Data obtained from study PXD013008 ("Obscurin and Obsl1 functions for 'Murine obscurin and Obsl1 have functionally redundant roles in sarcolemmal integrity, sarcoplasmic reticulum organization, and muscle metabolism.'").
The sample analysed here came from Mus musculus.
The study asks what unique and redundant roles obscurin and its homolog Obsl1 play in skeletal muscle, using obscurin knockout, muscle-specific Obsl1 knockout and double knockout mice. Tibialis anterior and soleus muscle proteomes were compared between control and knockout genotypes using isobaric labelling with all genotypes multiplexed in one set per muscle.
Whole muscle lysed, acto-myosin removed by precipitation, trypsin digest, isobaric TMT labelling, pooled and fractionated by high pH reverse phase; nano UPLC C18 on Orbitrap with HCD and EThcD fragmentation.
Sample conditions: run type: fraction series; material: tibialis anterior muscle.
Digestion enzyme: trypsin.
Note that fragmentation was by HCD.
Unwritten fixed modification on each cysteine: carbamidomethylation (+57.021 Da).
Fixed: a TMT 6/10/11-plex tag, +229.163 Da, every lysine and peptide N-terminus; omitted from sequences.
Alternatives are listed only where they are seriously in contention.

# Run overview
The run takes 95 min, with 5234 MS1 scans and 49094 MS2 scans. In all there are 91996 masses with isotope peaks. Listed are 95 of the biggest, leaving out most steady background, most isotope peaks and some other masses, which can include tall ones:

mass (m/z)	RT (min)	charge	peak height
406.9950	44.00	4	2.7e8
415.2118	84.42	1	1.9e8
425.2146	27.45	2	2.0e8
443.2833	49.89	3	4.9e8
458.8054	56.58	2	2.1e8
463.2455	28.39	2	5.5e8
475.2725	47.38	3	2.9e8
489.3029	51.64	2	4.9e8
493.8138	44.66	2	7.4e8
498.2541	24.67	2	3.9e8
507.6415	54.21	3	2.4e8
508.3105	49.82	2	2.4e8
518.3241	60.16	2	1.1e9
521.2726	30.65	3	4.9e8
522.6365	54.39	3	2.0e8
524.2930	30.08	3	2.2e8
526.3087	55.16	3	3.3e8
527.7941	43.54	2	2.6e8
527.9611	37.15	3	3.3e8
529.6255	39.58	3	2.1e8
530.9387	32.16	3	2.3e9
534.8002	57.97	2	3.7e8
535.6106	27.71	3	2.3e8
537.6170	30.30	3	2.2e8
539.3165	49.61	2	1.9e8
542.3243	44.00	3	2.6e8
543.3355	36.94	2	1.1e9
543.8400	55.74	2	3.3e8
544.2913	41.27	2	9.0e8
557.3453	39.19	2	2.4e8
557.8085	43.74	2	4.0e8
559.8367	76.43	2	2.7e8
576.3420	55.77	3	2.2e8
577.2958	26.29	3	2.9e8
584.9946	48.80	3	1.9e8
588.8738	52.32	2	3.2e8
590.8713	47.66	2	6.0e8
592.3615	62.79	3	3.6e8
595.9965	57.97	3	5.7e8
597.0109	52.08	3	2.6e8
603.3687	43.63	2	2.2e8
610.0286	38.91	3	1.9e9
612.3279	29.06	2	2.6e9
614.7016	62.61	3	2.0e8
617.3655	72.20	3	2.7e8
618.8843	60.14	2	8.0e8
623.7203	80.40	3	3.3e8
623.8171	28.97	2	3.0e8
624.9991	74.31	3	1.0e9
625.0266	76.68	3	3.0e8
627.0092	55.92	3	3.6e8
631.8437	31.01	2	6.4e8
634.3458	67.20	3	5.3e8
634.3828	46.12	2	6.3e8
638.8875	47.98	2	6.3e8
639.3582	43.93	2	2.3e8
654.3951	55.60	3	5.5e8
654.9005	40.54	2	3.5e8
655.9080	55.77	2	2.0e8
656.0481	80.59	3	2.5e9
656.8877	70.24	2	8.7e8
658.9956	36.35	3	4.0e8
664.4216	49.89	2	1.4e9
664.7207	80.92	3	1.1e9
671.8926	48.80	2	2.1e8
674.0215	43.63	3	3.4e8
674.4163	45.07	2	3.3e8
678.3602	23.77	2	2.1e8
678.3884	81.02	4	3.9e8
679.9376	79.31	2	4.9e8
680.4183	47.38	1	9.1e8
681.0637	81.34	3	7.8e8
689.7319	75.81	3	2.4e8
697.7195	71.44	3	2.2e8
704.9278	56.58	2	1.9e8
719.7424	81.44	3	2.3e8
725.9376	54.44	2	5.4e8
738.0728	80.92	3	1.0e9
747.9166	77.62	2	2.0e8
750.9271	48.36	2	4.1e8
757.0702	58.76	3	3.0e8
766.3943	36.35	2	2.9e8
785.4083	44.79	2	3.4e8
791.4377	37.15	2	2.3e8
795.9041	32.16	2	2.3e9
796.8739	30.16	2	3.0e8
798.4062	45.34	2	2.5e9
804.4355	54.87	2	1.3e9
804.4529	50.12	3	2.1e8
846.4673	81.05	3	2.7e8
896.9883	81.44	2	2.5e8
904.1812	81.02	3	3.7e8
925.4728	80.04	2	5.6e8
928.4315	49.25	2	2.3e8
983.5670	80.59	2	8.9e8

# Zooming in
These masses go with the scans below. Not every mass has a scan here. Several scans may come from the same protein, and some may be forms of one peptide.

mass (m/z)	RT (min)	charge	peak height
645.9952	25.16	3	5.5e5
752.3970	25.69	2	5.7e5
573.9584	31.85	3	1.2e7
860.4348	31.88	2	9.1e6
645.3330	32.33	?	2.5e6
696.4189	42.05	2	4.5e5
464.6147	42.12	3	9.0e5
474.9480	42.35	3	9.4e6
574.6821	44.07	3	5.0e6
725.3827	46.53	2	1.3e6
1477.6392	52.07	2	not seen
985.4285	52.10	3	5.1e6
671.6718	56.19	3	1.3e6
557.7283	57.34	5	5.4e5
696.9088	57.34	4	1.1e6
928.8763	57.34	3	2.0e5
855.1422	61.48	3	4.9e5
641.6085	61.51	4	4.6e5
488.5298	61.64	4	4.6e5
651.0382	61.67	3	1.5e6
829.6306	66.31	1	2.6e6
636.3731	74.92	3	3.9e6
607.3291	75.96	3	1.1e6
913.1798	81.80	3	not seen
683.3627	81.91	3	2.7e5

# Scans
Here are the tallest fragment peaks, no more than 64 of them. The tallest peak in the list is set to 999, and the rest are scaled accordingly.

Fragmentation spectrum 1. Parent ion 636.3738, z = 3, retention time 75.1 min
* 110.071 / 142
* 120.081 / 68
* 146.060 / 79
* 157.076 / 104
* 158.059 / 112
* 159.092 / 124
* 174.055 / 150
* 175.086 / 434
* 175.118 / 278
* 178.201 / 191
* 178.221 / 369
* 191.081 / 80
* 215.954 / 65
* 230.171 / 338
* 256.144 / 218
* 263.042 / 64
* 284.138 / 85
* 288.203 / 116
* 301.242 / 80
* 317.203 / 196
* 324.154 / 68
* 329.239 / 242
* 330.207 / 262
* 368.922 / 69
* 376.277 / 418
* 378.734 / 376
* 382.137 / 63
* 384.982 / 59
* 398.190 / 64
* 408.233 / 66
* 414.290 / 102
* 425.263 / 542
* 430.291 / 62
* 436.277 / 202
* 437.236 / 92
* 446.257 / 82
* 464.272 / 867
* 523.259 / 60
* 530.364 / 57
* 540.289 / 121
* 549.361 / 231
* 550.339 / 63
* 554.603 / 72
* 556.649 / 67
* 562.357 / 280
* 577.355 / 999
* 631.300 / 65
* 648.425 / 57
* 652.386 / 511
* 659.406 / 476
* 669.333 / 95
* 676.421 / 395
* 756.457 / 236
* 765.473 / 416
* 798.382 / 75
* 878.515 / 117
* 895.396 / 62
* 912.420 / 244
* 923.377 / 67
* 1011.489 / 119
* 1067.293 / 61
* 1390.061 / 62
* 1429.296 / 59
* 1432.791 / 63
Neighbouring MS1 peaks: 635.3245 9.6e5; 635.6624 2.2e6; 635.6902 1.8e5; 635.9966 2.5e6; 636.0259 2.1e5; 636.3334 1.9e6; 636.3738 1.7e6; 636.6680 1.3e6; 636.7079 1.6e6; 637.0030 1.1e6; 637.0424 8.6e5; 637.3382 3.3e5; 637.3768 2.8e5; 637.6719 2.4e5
Best match: VPPELLEGSPPWK (prob. 99%)
Peak identities: 159.092 (immonium W); 230.171 (cleaved tag); 301.242 (a(1)+); 324.154 (int. PPE); 329.239 (b(1)+); 330.207 (y(3)++); 376.277 (y(1)+); 378.734 (y(4)++); 437.236 (int. PPEL); 562.357 (y(2)+); 652.386 (b(4)+); 659.406 (y(3)+); 756.457 (y(4)+); 765.473 (b(5)+)

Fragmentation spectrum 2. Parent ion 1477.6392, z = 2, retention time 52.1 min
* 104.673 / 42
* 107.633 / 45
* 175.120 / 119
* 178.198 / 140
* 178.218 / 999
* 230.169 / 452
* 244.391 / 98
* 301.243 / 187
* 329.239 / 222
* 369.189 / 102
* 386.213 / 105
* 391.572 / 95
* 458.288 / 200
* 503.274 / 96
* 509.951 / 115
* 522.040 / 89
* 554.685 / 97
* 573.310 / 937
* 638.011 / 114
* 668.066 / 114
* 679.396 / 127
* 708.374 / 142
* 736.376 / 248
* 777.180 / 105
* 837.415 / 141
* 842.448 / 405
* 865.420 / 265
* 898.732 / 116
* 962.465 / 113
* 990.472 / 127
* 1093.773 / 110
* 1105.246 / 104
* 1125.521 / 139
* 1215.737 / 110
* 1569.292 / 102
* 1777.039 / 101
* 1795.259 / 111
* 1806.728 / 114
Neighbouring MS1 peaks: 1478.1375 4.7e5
Best match: VEDYEPYPDDGM(+15.99)GYGDYPM(+15.99)LPNR (prob. 90%)
Peak identities: 175.120 (y(1)+); 230.169 (cleaved tag); 301.243 (a(1)+); 329.239 (b(1)+); 369.189 (y(3)-NH3+); 386.213 (y(3)+); 458.288 (b(2)+); 573.310 (b(3)+); 679.396 (y(6)-CH4SO+); 736.376 (b(4)+); 865.420 (b(5)+); 962.465 (b(6)+); 1125.521 (b(7)+)

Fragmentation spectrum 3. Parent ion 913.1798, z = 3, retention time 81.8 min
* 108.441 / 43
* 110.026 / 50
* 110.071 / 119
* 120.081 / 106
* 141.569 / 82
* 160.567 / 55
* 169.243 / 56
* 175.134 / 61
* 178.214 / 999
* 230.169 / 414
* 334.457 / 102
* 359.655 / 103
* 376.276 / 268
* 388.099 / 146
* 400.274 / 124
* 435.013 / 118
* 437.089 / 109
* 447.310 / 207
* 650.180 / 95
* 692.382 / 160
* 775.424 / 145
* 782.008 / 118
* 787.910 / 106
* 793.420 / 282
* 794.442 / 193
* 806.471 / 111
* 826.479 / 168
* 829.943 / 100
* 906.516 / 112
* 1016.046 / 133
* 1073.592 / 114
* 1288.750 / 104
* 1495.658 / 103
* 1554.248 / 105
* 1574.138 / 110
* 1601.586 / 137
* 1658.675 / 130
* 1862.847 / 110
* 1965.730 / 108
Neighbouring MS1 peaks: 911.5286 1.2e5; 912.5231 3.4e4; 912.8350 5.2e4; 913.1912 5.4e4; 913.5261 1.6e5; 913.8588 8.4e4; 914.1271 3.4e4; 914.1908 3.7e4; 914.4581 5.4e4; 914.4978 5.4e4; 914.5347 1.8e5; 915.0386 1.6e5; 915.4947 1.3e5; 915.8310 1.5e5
Best match: AVYETIPLSPGM(+15.99)GDLLQFIAK (prob. 90%)
Peak identities: 120.081 (immonium F); 230.169 (cleaved tag); 376.276 (y(1)+); 400.274 (b(2)+); 447.310 (y(2)+); 692.382 (b(4)+); 775.424 (b(5)-H2O+); 793.420 (b(5)+); 906.516 (b(6)+)

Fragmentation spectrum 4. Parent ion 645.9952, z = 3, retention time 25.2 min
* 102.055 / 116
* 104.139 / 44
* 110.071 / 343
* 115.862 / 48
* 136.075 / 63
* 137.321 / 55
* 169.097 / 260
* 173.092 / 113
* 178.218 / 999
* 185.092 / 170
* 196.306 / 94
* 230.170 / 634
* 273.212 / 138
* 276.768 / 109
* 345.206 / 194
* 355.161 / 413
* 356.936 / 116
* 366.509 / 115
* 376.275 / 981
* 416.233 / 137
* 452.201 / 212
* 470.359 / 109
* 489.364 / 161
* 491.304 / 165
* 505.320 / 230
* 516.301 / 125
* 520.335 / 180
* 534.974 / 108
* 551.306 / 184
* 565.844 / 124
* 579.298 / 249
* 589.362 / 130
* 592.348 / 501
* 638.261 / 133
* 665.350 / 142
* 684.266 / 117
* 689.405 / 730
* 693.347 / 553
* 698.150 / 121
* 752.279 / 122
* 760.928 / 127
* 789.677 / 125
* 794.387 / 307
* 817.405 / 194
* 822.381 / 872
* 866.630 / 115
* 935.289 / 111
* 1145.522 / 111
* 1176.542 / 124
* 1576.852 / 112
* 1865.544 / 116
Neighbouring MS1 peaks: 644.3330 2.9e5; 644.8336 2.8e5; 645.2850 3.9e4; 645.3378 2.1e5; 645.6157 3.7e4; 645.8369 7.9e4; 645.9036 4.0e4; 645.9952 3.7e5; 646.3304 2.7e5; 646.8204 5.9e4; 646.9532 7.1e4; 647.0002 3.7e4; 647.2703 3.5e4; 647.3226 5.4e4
Best match: EGYNEPAADAPSEK (prob. 99%)
Peak identities: 102.055 (immonium E); 136.075 (immonium Y); 169.097 (int. PA); 185.092 (int. PS); 230.170 (cleaved tag); 345.206 (y(4)++); 355.161 (int. PAAD); 376.275 (y(1)+); 416.233 (b(2)+); 505.320 (y(2)+); 551.306 (a(3)+); 579.298 (b(3)+); 592.348 (y(3)+); 665.350 (a(4)+); 689.405 (y(4)+); 693.347 (b(4)+); 794.387 (a(5)+); 822.381 (b(5)+); 1176.542 (b(9)+)

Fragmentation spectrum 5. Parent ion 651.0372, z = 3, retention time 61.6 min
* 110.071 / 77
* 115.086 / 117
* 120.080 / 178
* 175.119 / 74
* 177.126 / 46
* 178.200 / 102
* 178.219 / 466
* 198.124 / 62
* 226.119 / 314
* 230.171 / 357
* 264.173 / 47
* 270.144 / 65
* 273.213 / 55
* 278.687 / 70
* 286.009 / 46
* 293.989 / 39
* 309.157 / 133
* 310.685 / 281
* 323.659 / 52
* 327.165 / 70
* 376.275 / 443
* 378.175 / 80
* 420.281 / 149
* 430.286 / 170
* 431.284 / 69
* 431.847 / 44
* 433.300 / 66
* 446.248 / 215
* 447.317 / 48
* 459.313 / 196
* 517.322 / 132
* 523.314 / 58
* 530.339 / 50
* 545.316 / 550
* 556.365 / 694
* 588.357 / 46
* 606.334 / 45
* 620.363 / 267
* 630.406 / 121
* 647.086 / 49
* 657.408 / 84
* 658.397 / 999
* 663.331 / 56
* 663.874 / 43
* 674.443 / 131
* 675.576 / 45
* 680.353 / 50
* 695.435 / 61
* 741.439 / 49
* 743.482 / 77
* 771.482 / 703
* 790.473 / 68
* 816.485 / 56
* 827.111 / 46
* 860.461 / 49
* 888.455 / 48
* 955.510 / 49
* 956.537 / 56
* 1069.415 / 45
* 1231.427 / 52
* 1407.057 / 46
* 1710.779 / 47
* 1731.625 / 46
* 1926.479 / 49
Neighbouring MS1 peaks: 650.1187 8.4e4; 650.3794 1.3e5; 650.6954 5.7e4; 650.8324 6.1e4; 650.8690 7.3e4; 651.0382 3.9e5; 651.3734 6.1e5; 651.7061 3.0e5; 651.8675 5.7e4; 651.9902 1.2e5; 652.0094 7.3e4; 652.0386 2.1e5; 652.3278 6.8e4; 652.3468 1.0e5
Best match: DTVLLPQTSFPM(+15.99)K (prob. 99%)
Peak identities: 120.080 (immonium F); 198.124 (int. PQ-CO); 226.119 (int. PQ); 230.171 (cleaved tag); 278.687 (y(3)-CH4SO++); 309.157 (int. PQT-H2O); 310.685 (y(3)++); 327.165 (int. PQT); 376.275 (y(1)+); 446.248 (b(2)+); 459.313 (y(2)-CH4SO+); 517.322 (a(3)+); 523.314 (y(2)+); 545.316 (b(3)+); 556.365 (y(3)-CH4SO+); 620.363 (y(3)+); 630.406 (a(4)+); 658.397 (b(4)+); 743.482 (a(5)+); 771.482 (b(5)+); 955.510 (y(6)+)

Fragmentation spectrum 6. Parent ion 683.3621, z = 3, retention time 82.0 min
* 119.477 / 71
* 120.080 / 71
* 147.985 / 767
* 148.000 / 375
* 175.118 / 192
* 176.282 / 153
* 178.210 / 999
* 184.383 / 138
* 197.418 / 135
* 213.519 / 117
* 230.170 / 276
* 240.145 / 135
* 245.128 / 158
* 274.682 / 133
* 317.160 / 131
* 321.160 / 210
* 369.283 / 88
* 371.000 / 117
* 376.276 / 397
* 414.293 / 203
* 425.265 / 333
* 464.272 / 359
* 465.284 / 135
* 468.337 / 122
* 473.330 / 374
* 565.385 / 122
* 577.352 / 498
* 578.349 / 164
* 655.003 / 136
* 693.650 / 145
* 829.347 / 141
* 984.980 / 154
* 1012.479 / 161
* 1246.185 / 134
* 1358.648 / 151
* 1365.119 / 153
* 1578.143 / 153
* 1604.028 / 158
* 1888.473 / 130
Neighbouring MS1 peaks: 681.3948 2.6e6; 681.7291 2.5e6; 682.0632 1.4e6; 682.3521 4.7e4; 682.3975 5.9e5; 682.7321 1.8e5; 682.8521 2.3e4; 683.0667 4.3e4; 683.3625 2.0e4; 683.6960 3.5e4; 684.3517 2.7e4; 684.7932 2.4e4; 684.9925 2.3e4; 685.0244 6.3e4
Best match: no reliable match

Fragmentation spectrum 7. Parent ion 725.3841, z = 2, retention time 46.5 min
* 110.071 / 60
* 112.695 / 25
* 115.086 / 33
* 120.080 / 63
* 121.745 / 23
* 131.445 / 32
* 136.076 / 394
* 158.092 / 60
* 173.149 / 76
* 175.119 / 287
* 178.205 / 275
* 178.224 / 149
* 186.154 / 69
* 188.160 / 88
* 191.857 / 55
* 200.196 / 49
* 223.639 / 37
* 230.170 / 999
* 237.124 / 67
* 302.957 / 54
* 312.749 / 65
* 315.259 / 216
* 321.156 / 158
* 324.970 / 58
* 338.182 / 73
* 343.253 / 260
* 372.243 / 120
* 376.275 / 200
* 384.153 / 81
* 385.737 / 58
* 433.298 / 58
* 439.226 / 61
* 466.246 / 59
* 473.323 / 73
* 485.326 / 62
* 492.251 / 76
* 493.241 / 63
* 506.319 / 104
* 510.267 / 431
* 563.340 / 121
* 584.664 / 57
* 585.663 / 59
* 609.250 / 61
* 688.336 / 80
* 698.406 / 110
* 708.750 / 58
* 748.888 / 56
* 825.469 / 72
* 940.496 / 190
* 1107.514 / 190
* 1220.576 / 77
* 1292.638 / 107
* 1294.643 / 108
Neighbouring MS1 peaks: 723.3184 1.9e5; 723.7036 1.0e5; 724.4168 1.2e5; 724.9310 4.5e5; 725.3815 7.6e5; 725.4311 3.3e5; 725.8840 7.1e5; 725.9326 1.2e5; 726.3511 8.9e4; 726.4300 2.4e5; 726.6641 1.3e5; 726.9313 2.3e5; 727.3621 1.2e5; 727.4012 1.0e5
Best match: IYGYVDATYR (prob. 99%)
Peak identities: 136.076 (immonium Y); 158.092 (y(1)-NH3+); 175.119 (y(1)+); 230.170 (cleaved tag); 315.259 (a(1)+); 321.156 (y(2)-NH3+); 338.182 (y(2)+); 343.253 (b(1)+); 384.153 (int. YGY); 439.226 (y(3)+); 492.251 (y(4)-H2O+); 493.241 (y(4)-NH3+); 506.319 (b(2)+); 510.267 (y(4)+); 563.340 (b(3)+); 825.469 (b(5)+); 940.496 (b(6)+); 1107.514 (y(9)+)

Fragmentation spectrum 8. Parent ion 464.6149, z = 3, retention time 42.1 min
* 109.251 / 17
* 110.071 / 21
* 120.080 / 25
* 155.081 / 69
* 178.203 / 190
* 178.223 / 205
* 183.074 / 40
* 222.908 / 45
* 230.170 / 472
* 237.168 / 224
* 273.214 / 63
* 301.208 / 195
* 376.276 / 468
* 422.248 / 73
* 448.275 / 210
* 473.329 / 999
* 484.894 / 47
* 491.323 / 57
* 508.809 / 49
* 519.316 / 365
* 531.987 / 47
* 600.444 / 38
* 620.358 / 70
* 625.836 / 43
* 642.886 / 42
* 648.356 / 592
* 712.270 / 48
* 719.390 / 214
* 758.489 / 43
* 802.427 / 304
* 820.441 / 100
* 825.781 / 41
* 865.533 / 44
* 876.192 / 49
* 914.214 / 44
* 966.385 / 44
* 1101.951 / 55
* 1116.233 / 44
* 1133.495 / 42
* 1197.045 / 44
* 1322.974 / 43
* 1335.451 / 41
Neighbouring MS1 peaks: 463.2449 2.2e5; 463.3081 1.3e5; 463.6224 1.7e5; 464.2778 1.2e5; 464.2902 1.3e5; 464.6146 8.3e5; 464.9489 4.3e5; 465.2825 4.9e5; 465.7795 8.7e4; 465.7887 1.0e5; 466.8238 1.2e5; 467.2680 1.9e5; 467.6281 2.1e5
Best match: AFAEATVPK (prob. 99%)
Peak identities: 120.080 (immonium F); 230.170 (cleaved tag); 237.168 (y(2)++); 273.214 (a(1)+); 301.208 (b(1)+); 376.276 (y(1)+); 448.275 (b(2)+); 473.329 (y(2)+); 491.323 (a(3)+); 519.316 (b(3)+); 620.358 (a(4)+); 648.356 (b(4)+); 719.390 (b(5)+); 802.427 (b(6)-H2O+); 820.441 (b(6)+)

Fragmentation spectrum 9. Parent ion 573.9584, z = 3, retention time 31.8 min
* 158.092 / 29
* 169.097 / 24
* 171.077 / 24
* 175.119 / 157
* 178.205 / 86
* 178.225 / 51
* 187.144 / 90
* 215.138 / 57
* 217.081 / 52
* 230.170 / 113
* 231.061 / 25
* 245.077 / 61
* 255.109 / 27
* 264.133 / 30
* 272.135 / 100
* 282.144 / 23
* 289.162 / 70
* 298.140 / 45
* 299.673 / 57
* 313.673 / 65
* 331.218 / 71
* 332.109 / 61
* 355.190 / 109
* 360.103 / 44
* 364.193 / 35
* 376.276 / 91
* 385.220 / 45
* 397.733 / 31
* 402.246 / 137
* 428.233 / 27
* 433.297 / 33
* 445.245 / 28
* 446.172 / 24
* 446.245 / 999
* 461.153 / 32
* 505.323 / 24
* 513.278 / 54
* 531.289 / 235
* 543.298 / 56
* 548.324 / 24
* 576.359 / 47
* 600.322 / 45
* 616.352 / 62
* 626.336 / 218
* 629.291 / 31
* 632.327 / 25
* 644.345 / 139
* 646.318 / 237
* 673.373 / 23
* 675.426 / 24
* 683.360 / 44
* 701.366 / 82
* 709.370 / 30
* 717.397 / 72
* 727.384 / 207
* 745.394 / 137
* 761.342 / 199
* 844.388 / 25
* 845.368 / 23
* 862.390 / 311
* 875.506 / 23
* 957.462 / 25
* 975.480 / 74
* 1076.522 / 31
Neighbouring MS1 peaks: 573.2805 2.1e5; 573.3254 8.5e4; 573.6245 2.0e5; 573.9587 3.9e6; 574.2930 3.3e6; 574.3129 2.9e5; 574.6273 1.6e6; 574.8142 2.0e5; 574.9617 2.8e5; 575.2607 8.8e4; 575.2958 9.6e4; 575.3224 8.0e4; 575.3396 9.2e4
Best match: TDPTTLTDDEINR (prob. 99%)
Peak identities: 158.092 (y(1)-NH3+); 175.119 (y(1)+); 187.144 (int. TL-CO); 215.138 (int. TL); 217.081 (int. TD); 230.170 (cleaved tag); 231.061 (int. DD); 245.077 (int. DE); 272.135 (y(2)-NH3+); 289.162 (y(2)+); 331.218 (b(1)+); 332.109 (int. TDD); 360.103 (int. DDE); 385.220 (y(3)-NH3+); 402.246 (y(3)+); 428.233 (b(2)-H2O+); 446.245 (b(2)+); 461.153 (int. TDDE); 513.278 (y(4)-H2O+); 531.289 (y(4)+); 543.298 (b(3)+); 616.352 (a(4)+); 626.336 (b(4)-H2O+); 629.291 (y(5)-NH3+); 644.345 (b(4)+); 646.318 (y(5)+); 717.397 (a(5)+); 727.384 (b(5)-H2O+); 745.394 (b(5)+); 761.342 (y(6)+); 844.388 (y(7)-H2O+); 845.368 (y(7)-NH3+); 862.390 (y(7)+); 957.462 (y(8)-H2O+); 975.480 (y(8)+); 1076.522 (y(9)+)

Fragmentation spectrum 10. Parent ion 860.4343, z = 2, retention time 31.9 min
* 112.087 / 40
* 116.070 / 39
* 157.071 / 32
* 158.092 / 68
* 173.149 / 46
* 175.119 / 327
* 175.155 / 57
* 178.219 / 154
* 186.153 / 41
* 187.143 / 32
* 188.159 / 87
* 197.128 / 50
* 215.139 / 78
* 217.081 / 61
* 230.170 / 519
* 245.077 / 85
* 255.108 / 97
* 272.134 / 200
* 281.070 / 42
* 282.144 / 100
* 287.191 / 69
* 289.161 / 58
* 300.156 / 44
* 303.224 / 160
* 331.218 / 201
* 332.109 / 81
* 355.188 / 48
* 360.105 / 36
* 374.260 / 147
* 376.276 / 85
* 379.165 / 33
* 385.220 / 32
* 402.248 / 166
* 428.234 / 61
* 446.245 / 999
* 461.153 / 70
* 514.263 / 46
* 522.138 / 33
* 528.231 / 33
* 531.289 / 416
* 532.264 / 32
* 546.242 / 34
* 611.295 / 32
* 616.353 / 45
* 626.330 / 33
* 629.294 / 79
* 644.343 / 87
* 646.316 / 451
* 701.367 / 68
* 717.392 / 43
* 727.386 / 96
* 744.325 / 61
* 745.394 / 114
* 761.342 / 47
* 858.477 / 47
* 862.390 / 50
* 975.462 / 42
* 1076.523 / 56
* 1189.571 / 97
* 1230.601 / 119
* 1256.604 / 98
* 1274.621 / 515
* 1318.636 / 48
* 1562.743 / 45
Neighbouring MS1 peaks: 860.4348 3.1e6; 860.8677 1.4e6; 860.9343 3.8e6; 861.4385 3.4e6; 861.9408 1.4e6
The same neutral mass as scan 9, in a different charge state and at about the same time. The peaks in common include that scan's y(1)+, y(2)+, y(3)+, y(4)+, y(5)+, y(6)+, y(7)+ and y(9)+.
Best match: TDPTTLTDDEINR (prob. 99%)
Peak identities: 112.087 (immonium R-NH3); 158.092 (y(1)-NH3+); 175.119 (y(1)+); 187.143 (int. TL-CO); 197.128 (int. TL-H2O); 215.139 (int. TL); 217.081 (int. TD); 230.170 (cleaved tag); 245.077 (int. DE); 272.134 (y(2)-NH3+); 282.144 (int. PTT-H2O); 289.161 (y(2)+); 300.156 (int. PTT); 303.224 (a(1)+); 331.218 (b(1)+); 332.109 (int. TDD); 360.105 (int. DDE); 385.220 (y(3)-NH3+); 402.248 (y(3)+); 428.234 (b(2)-H2O+); 446.245 (b(2)+); 461.153 (int. TDDE); 514.263 (y(4)-NH3+); 531.289 (y(4)+); 616.353 (a(4)+); 626.330 (b(4)-H2O+); 629.294 (y(5)-NH3+); 644.343 (b(4)+); 646.316 (y(5)+); 727.386 (b(5)-H2O+); 745.394 (b(5)+); 761.342 (y(6)+); 858.477 (b(6)+); 862.390 (y(7)+); 1076.523 (y(9)+); 1189.571 (b(9)+); 1256.604 (y(11)-H2O+); 1274.621 (y(11)+)

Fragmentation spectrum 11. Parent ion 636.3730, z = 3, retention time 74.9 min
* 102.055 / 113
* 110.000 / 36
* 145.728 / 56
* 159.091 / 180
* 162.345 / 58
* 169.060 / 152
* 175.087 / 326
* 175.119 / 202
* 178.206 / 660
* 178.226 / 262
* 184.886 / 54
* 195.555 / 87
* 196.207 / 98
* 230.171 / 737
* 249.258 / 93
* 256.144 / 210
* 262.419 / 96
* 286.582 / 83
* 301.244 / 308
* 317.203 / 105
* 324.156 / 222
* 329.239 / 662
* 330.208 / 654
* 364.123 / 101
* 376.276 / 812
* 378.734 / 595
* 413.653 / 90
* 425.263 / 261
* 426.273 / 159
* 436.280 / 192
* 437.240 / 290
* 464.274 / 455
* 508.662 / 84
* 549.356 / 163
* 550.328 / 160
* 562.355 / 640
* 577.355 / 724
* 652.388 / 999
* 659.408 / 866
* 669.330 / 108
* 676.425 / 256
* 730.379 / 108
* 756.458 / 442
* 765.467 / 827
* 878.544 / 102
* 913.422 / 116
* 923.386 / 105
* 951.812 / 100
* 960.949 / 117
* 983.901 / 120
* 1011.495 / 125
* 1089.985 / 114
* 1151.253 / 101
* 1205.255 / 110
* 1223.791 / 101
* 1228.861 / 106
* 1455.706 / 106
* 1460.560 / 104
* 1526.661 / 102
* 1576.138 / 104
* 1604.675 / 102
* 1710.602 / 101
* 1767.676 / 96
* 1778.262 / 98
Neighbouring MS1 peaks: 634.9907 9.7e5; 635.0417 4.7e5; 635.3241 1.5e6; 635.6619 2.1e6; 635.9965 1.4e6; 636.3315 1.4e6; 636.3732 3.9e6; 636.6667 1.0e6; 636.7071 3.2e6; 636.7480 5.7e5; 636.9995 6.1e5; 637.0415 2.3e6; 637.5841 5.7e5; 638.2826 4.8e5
Same precursor as scan 1 and at about the same time. Recurring here: that scan's b(4)+, b(5)+, y(1)+, y(2)+, y(3)+, y(3)++, y(4)+ and y(4)++.
Best match: VPPELLEGSPPWK (prob. 99%)
Peak identities: 102.055 (immonium E); 159.091 (immonium W); 230.171 (cleaved tag); 301.244 (a(1)+); 324.156 (int. PPE); 329.239 (b(1)+); 330.208 (y(3)++); 376.276 (y(1)+); 378.734 (y(4)++); 437.240 (int. PPEL); 550.328 (int. PPELL); 562.355 (y(2)+); 652.388 (b(4)+); 659.408 (y(3)+); 756.458 (y(4)+); 765.467 (b(5)+)

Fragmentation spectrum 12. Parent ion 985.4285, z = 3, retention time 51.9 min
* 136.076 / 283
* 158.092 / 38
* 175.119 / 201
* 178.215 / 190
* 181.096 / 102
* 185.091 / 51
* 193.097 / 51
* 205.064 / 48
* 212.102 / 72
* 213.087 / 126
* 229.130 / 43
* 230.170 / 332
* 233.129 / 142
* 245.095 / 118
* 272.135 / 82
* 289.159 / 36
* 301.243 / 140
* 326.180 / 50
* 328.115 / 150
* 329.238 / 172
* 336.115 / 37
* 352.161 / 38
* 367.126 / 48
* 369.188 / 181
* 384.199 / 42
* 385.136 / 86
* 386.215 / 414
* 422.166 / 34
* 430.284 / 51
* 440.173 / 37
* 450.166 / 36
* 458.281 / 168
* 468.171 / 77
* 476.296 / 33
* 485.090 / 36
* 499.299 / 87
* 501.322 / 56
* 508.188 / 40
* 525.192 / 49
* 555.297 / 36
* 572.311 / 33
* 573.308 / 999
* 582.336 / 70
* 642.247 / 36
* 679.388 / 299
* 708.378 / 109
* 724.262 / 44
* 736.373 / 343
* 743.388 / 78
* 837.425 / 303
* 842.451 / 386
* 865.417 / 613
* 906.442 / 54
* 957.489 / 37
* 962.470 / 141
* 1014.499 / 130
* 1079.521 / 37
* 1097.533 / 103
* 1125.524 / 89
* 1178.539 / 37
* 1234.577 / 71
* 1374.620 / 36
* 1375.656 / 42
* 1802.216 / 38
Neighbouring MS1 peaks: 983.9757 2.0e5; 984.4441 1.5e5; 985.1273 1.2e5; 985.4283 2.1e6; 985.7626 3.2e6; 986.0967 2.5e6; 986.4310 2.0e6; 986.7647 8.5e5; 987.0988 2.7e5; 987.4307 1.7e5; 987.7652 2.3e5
The same neutral mass as scan 2, in a different charge state and at about the same time. Shared peaks include that scan's b(2)+, b(3)+, b(4)+, b(5)+, b(6)+, b(7)+, y(1)+ and y(3)+.
Best match: VEDYEPYPDDGM(+15.99)GYGDYPM(+15.99)LPNR (prob. 99%)
Peak identities: 136.076 (immonium Y); 158.092 (y(1)-NH3+); 175.119 (y(1)+); 185.091 (int. PD-CO); 205.064 (int. GM(+15.99)); 212.102 (int. PN); 213.087 (int. PD); 230.170 (cleaved tag); 245.095 (int. PM(+15.99)); 272.135 (y(2)-NH3+); 289.159 (y(2)+); 301.243 (a(1)+); 328.115 (int. PDD); 329.238 (b(1)+); 369.188 (y(3)-NH3+); 385.136 (int. PDDG); 386.215 (y(3)+); 430.284 (a(2)+); 458.281 (b(2)+); 499.299 (y(4)+); 555.297 (b(3)-H2O+); 573.308 (b(3)+); 582.336 (y(5)-CH4SO+); 679.388 (y(6)-CH4SO+); 708.378 (a(4)+); 736.373 (b(4)+); 743.388 (y(6)+); 837.425 (a(5)+); 842.451 (y(7)-CH4SO+); 865.417 (b(5)+); 906.442 (y(7)+); 962.470 (b(6)+); 1014.499 (y(9)-CH4SO+); 1097.533 (a(7)+); 1125.524 (b(7)+)

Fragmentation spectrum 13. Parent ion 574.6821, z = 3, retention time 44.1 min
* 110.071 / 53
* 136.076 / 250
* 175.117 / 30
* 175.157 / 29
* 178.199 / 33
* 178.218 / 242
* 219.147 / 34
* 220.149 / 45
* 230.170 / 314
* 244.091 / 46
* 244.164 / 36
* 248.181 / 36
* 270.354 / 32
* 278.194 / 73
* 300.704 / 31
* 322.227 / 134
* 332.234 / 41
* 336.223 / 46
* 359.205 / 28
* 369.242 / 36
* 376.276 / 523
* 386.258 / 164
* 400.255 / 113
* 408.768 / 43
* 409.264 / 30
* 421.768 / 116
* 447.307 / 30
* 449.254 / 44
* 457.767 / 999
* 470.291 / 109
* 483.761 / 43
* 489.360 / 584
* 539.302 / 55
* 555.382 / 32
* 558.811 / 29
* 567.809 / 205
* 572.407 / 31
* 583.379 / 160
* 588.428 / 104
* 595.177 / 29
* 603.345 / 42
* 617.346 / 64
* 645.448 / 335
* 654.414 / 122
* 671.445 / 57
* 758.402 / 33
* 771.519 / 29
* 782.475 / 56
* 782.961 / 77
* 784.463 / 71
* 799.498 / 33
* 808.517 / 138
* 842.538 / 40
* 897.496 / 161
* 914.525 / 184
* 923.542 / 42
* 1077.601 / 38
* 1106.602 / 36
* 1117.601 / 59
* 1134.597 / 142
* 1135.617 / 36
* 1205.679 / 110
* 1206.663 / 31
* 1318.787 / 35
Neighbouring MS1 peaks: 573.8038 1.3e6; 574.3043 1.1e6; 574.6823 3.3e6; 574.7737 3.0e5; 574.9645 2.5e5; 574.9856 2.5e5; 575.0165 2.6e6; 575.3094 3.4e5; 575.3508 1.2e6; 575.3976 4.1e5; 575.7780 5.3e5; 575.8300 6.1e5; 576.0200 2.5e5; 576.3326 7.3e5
Best match: RTIAQDYGVLK (prob. 99%)
Peak identities: 136.076 (immonium Y); 230.170 (cleaved tag); 244.091 (int. QD); 244.164 (b(2)++); 300.704 (b(3)++); 336.223 (b(4)++); 376.276 (y(1)+); 400.255 (b(5)++); 449.254 (b(6)-NH3++); 457.767 (b(6)++); 470.291 (b(2)-NH3+); 489.360 (y(2)+); 539.302 (b(7)++); 558.811 (b(8)-H2O++); 567.809 (b(8)++); 572.407 (a(3)+); 583.379 (b(3)-NH3+); 588.428 (y(3)+); 617.346 (b(9)++); 645.448 (y(4)+); 654.414 (b(4)-NH3+); 671.445 (b(4)+); 782.475 (b(5)-NH3+); 799.498 (b(5)+); 808.517 (y(5)+); 897.496 (b(6)-NH3+); 914.525 (b(6)+); 923.542 (y(6)+); 1077.601 (b(7)+); 1117.601 (b(8)-NH3+); 1134.597 (b(8)+)

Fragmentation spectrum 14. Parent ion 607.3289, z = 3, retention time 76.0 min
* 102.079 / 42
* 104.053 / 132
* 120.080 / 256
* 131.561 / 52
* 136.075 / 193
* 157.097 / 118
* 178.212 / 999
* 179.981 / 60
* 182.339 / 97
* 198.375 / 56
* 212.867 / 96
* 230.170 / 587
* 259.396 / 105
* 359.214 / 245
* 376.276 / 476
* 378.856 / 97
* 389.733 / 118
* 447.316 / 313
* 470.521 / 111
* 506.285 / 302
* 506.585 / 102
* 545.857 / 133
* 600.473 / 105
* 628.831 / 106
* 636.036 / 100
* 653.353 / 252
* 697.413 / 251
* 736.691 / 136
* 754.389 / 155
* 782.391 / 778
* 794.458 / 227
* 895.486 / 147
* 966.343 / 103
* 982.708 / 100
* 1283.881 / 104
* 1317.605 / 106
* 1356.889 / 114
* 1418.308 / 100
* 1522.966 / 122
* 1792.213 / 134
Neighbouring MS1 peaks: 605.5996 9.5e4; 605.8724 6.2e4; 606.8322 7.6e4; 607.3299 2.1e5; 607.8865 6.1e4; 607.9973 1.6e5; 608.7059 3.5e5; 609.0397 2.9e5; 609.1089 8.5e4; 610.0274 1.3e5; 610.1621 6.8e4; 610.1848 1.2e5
Best match: EFFEIMPSYAK (prob. 99%)
Peak identities: 104.053 (immonium M); 120.080 (immonium F); 136.075 (immonium Y); 230.170 (cleaved tag); 359.214 (b(1)+); 376.276 (y(1)+); 447.316 (y(2)+); 506.285 (b(2)+); 653.353 (b(3)+); 697.413 (y(4)+); 782.391 (b(4)+); 794.458 (y(5)+); 895.486 (b(5)+)

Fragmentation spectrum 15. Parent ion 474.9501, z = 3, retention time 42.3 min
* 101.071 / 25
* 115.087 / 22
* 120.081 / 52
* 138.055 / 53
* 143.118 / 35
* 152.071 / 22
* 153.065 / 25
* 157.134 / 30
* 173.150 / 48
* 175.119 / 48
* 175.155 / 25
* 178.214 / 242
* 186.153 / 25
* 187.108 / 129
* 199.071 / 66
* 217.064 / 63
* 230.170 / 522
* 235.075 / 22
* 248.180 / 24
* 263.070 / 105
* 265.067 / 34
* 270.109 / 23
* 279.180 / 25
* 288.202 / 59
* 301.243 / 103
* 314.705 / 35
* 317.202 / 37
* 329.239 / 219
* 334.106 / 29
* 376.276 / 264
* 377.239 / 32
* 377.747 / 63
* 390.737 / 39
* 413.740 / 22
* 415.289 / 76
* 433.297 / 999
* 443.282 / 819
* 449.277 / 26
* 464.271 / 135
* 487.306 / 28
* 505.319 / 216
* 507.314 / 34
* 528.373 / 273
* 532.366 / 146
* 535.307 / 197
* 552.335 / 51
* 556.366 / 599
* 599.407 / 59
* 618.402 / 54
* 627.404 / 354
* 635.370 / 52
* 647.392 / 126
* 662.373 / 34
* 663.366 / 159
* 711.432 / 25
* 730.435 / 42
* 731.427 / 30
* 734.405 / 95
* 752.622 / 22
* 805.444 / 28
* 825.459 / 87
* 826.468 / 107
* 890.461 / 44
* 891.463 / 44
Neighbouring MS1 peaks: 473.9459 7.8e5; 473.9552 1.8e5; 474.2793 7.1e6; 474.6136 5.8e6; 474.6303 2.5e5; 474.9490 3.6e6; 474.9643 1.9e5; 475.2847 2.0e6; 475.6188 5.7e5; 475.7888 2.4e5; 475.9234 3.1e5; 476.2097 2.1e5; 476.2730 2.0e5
Best match: SFAQAAIEK (prob. 99%)
Peak identities: 101.071 (immonium Q); 120.081 (immonium F); 230.170 (cleaved tag); 317.202 (b(1)+); 376.276 (y(1)+); 464.271 (b(2)+); 487.306 (y(2)-H2O+); 505.319 (y(2)+); 507.314 (a(3)+); 535.307 (b(3)+); 618.402 (y(3)+); 635.370 (a(4)+); 663.366 (b(4)+); 734.405 (b(5)+); 805.444 (b(6)+)
Likely also present: VNLAM(+15.99)DVGK, charge 3, m/z 474.28; its peaks: 433.297 (y(2)+); 443.282 (b(2)+); 532.366 (y(3)+); 556.366 (b(3)+); 627.404 (b(4)+); 647.392 (y(4)+)

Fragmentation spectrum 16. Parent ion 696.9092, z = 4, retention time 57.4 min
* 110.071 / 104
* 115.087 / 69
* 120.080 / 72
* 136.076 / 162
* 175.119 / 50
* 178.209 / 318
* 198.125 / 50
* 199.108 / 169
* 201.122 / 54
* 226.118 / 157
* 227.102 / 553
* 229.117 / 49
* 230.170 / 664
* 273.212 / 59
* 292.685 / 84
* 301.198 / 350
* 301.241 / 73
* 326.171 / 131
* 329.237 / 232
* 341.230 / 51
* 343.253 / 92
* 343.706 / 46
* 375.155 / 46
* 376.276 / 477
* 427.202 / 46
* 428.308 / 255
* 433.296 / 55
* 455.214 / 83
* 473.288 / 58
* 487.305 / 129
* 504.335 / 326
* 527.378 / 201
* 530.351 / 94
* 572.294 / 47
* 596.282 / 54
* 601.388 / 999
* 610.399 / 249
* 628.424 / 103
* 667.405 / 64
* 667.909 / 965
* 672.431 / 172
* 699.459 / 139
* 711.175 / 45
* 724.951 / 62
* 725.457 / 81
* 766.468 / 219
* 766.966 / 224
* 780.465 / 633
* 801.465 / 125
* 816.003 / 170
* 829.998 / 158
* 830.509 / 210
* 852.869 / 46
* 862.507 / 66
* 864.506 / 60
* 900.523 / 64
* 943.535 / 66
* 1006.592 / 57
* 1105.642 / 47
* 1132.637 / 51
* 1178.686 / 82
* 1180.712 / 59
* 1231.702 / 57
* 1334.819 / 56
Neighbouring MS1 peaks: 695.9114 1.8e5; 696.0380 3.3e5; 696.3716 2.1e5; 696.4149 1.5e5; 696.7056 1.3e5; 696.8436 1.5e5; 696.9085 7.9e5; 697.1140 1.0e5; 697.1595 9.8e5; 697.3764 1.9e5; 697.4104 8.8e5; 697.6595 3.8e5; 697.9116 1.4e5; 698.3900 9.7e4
Best match: VVVTAYKDPQVPEVEAPQK (prob. 99%)
Peak identities: 136.076 (immonium Y); 198.125 (int. PQ-CO); 199.108 (int. PE-CO); 201.122 (int. VT); 226.118 (int. PQ); 227.102 (int. PE); 229.117 (int. EV); 230.170 (cleaved tag); 292.685 (y(3)-NH3++); 301.198 (y(3)++); 301.241 (a(1)+); 326.171 (int. VPE); 329.237 (b(1)+); 376.276 (y(1)+); 428.308 (b(2)+); 455.214 (int. PEVE); 487.305 (y(2)-NH3+); 504.335 (y(2)+); 527.378 (b(3)+); 601.388 (y(3)+); 610.399 (b(7)++); 628.424 (b(4)+); 667.909 (b(8)++); 672.431 (y(4)+); 699.459 (b(5)+); 780.465 (b(10)++); 801.465 (y(5)+); 829.998 (b(11)++); 1132.637 (b(17)-NH3++); 1334.819 (b(8)+)

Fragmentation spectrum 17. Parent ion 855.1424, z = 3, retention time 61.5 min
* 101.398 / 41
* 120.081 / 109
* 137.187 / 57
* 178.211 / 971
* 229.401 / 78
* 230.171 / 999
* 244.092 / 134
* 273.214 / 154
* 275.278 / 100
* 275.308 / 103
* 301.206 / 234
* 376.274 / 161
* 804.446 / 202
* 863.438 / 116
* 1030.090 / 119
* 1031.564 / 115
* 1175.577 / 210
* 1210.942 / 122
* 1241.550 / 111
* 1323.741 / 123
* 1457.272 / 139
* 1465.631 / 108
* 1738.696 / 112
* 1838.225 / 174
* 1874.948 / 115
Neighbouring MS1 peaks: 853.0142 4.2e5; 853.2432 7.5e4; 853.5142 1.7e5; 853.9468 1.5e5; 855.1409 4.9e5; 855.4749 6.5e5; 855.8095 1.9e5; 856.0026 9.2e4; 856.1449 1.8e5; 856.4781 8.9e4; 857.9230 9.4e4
Best match: ALFQDVQKPSQDEWGK (prob. 90%)
Peak identities: 120.081 (immonium F); 230.171 (cleaved tag); 273.214 (a(1)+); 301.206 (b(1)+); 376.274 (y(1)+); 804.446 (b(5)+); 863.438 (y(5)+); 1031.564 (b(7)+); 1175.577 (y(8)+)

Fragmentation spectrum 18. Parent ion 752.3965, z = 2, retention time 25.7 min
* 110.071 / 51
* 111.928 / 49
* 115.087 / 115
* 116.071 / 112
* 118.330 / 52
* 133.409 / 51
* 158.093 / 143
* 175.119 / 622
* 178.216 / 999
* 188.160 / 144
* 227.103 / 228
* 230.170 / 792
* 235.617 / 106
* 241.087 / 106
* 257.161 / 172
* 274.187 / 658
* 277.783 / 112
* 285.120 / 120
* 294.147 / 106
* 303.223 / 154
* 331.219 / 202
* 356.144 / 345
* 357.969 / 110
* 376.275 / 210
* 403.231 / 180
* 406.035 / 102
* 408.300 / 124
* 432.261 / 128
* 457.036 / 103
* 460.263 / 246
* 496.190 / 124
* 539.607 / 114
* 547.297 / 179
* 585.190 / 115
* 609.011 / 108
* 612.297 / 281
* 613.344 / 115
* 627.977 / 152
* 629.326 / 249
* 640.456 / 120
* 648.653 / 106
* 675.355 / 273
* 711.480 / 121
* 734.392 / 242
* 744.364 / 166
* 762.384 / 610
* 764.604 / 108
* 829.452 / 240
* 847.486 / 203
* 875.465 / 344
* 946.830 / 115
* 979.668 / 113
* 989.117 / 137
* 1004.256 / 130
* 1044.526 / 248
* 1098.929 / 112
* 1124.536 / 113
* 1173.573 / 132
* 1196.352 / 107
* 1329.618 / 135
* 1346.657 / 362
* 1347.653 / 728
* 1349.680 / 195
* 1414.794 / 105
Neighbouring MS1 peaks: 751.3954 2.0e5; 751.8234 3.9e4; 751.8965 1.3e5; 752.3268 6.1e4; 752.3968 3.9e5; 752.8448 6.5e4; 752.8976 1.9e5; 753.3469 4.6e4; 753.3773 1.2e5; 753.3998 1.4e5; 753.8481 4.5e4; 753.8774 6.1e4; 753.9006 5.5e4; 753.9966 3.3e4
Best match: TESQSLPEEVR (prob. 99%)
Peak identities: 158.093 (y(1)-NH3+); 175.119 (y(1)+); 230.170 (cleaved tag); 257.161 (y(2)-NH3+); 274.187 (y(2)+); 303.223 (a(1)+); 331.219 (b(1)+); 356.144 (int. PEE); 403.231 (y(3)+); 432.261 (a(2)+); 460.263 (b(2)+); 547.297 (b(3)+); 612.297 (y(5)-NH3+); 629.326 (y(5)+); 675.355 (b(4)+); 734.392 (a(5)+); 744.364 (b(5)-H2O+); 762.384 (b(5)+); 829.452 (y(7)+); 875.465 (b(6)+); 1044.526 (y(9)+); 1173.573 (y(10)+)

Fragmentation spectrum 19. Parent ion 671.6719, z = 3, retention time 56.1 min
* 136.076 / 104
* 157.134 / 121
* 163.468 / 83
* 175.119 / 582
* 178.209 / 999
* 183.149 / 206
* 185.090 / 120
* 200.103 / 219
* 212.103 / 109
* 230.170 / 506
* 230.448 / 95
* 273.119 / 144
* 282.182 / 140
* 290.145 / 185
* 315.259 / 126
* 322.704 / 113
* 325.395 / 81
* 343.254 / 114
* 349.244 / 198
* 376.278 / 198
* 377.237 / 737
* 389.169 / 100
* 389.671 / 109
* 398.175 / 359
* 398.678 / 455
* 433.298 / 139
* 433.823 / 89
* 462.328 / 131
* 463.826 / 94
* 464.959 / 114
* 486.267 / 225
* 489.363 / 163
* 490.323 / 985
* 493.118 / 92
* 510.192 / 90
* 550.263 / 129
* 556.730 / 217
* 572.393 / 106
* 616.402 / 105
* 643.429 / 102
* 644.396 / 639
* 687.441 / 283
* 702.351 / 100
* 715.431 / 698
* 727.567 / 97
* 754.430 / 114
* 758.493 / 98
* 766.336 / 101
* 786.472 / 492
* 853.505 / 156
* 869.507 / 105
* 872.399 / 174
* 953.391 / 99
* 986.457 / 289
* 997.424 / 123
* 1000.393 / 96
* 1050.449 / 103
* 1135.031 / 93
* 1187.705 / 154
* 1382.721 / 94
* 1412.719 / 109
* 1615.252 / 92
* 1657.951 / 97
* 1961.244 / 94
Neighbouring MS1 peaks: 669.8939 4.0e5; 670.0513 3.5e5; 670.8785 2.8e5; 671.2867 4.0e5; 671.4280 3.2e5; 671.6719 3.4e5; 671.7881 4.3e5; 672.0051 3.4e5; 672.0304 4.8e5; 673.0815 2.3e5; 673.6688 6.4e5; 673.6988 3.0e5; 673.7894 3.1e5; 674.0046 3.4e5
Best match: FIPGAALNSM(+15.99)TDM(+15.99)LDR (prob. 99%)
Peak identities: 175.119 (y(1)+); 200.103 (int. GAA); 230.170 (cleaved tag); 273.119 (y(2)-NH3+); 290.145 (y(2)+); 349.244 (a(1)+); 377.237 (b(1)+); 462.328 (a(2)+); 486.267 (y(4)-CH4SO+); 490.323 (b(2)+); 550.263 (y(4)+); 616.402 (a(4)+); 644.396 (b(4)+); 687.441 (a(5)+); 715.431 (b(5)+); 766.336 (y(6)+); 786.472 (b(6)+); 1050.449 (y(9)-CH4SO+)

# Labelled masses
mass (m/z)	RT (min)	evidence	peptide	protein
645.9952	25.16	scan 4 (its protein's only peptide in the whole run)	EGYNEPAADAPSEK	Ubr3 (rests on one peptide)
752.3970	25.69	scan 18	TESQSLPEEVR	Map4
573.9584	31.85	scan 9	TDPTTLTDDEINR	Mthfd1
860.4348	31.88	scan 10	TDPTTLTDDEINR	Mthfd1
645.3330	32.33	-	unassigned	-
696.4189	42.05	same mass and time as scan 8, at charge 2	AFAEATVPK	Pccb
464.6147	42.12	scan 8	AFAEATVPK	Pccb
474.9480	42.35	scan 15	SFAQAAIEK	Iars2
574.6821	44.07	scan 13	RTIAQDYGVLK	Prdx1
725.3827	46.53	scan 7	IYGYVDATYR	Psmb6
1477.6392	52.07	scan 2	VEDYEPYPDDGM(+15.99)GYGDYPM(+15.99)LPNR	Ndufb8
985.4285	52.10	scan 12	VEDYEPYPDDGM(+15.99)GYGDYPM(+15.99)LPNR	Ndufb8
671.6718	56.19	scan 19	FIPGAALNSM(+15.99)TDM(+15.99)LDR	Iars2
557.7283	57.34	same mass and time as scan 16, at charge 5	VVVTAYKDPQVPEVEAPQK	Map4
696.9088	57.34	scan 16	VVVTAYKDPQVPEVEAPQK	Map4
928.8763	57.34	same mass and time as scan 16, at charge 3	VVVTAYKDPQVPEVEAPQK	Map4
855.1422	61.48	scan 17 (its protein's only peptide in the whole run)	ALFQDVQKPSQDEWGK	Ftl1 (rests on one peptide)
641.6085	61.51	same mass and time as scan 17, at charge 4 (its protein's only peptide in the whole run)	ALFQDVQKPSQDEWGK	Ftl1 (rests on one peptide)
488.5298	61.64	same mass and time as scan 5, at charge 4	DTVLLPQTSFPM(+15.99)K	Iars2
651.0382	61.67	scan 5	DTVLLPQTSFPM(+15.99)K	Iars2
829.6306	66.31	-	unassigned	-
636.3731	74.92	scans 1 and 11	VPPELLEGSPPWK	Map4
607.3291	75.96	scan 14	EFFEIMPSYAK	Pccb
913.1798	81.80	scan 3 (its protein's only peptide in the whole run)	AVYETIPLSPGM(+15.99)GDLLQFIAK	Phospho1 (rests on one peptide)
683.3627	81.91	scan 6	unassigned	-

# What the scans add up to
- Scans 1, 11, 16 and 18: 3 peptides of Microtubule-associated protein (Map4, A0A0G2JFH2). These scans cover residues 64-76, 898-908 and 1022-1040 of its 1441 residues.
- Scans 5, 15 and 19: 3 peptides of Isoleucine--tRNA ligase, mitochondrial (Iars2, Q8BIJ6). These scans cover residues 62-74, 186-194 and 501-516 of its 1012 residues.
- Scans 8 and 14: 2 peptides of Propionyl-CoA carboxylase beta chain, mitochondrial (Pccb, Q99MN9). These scans cover residues 330-340 and 420-428 of its 541 residues.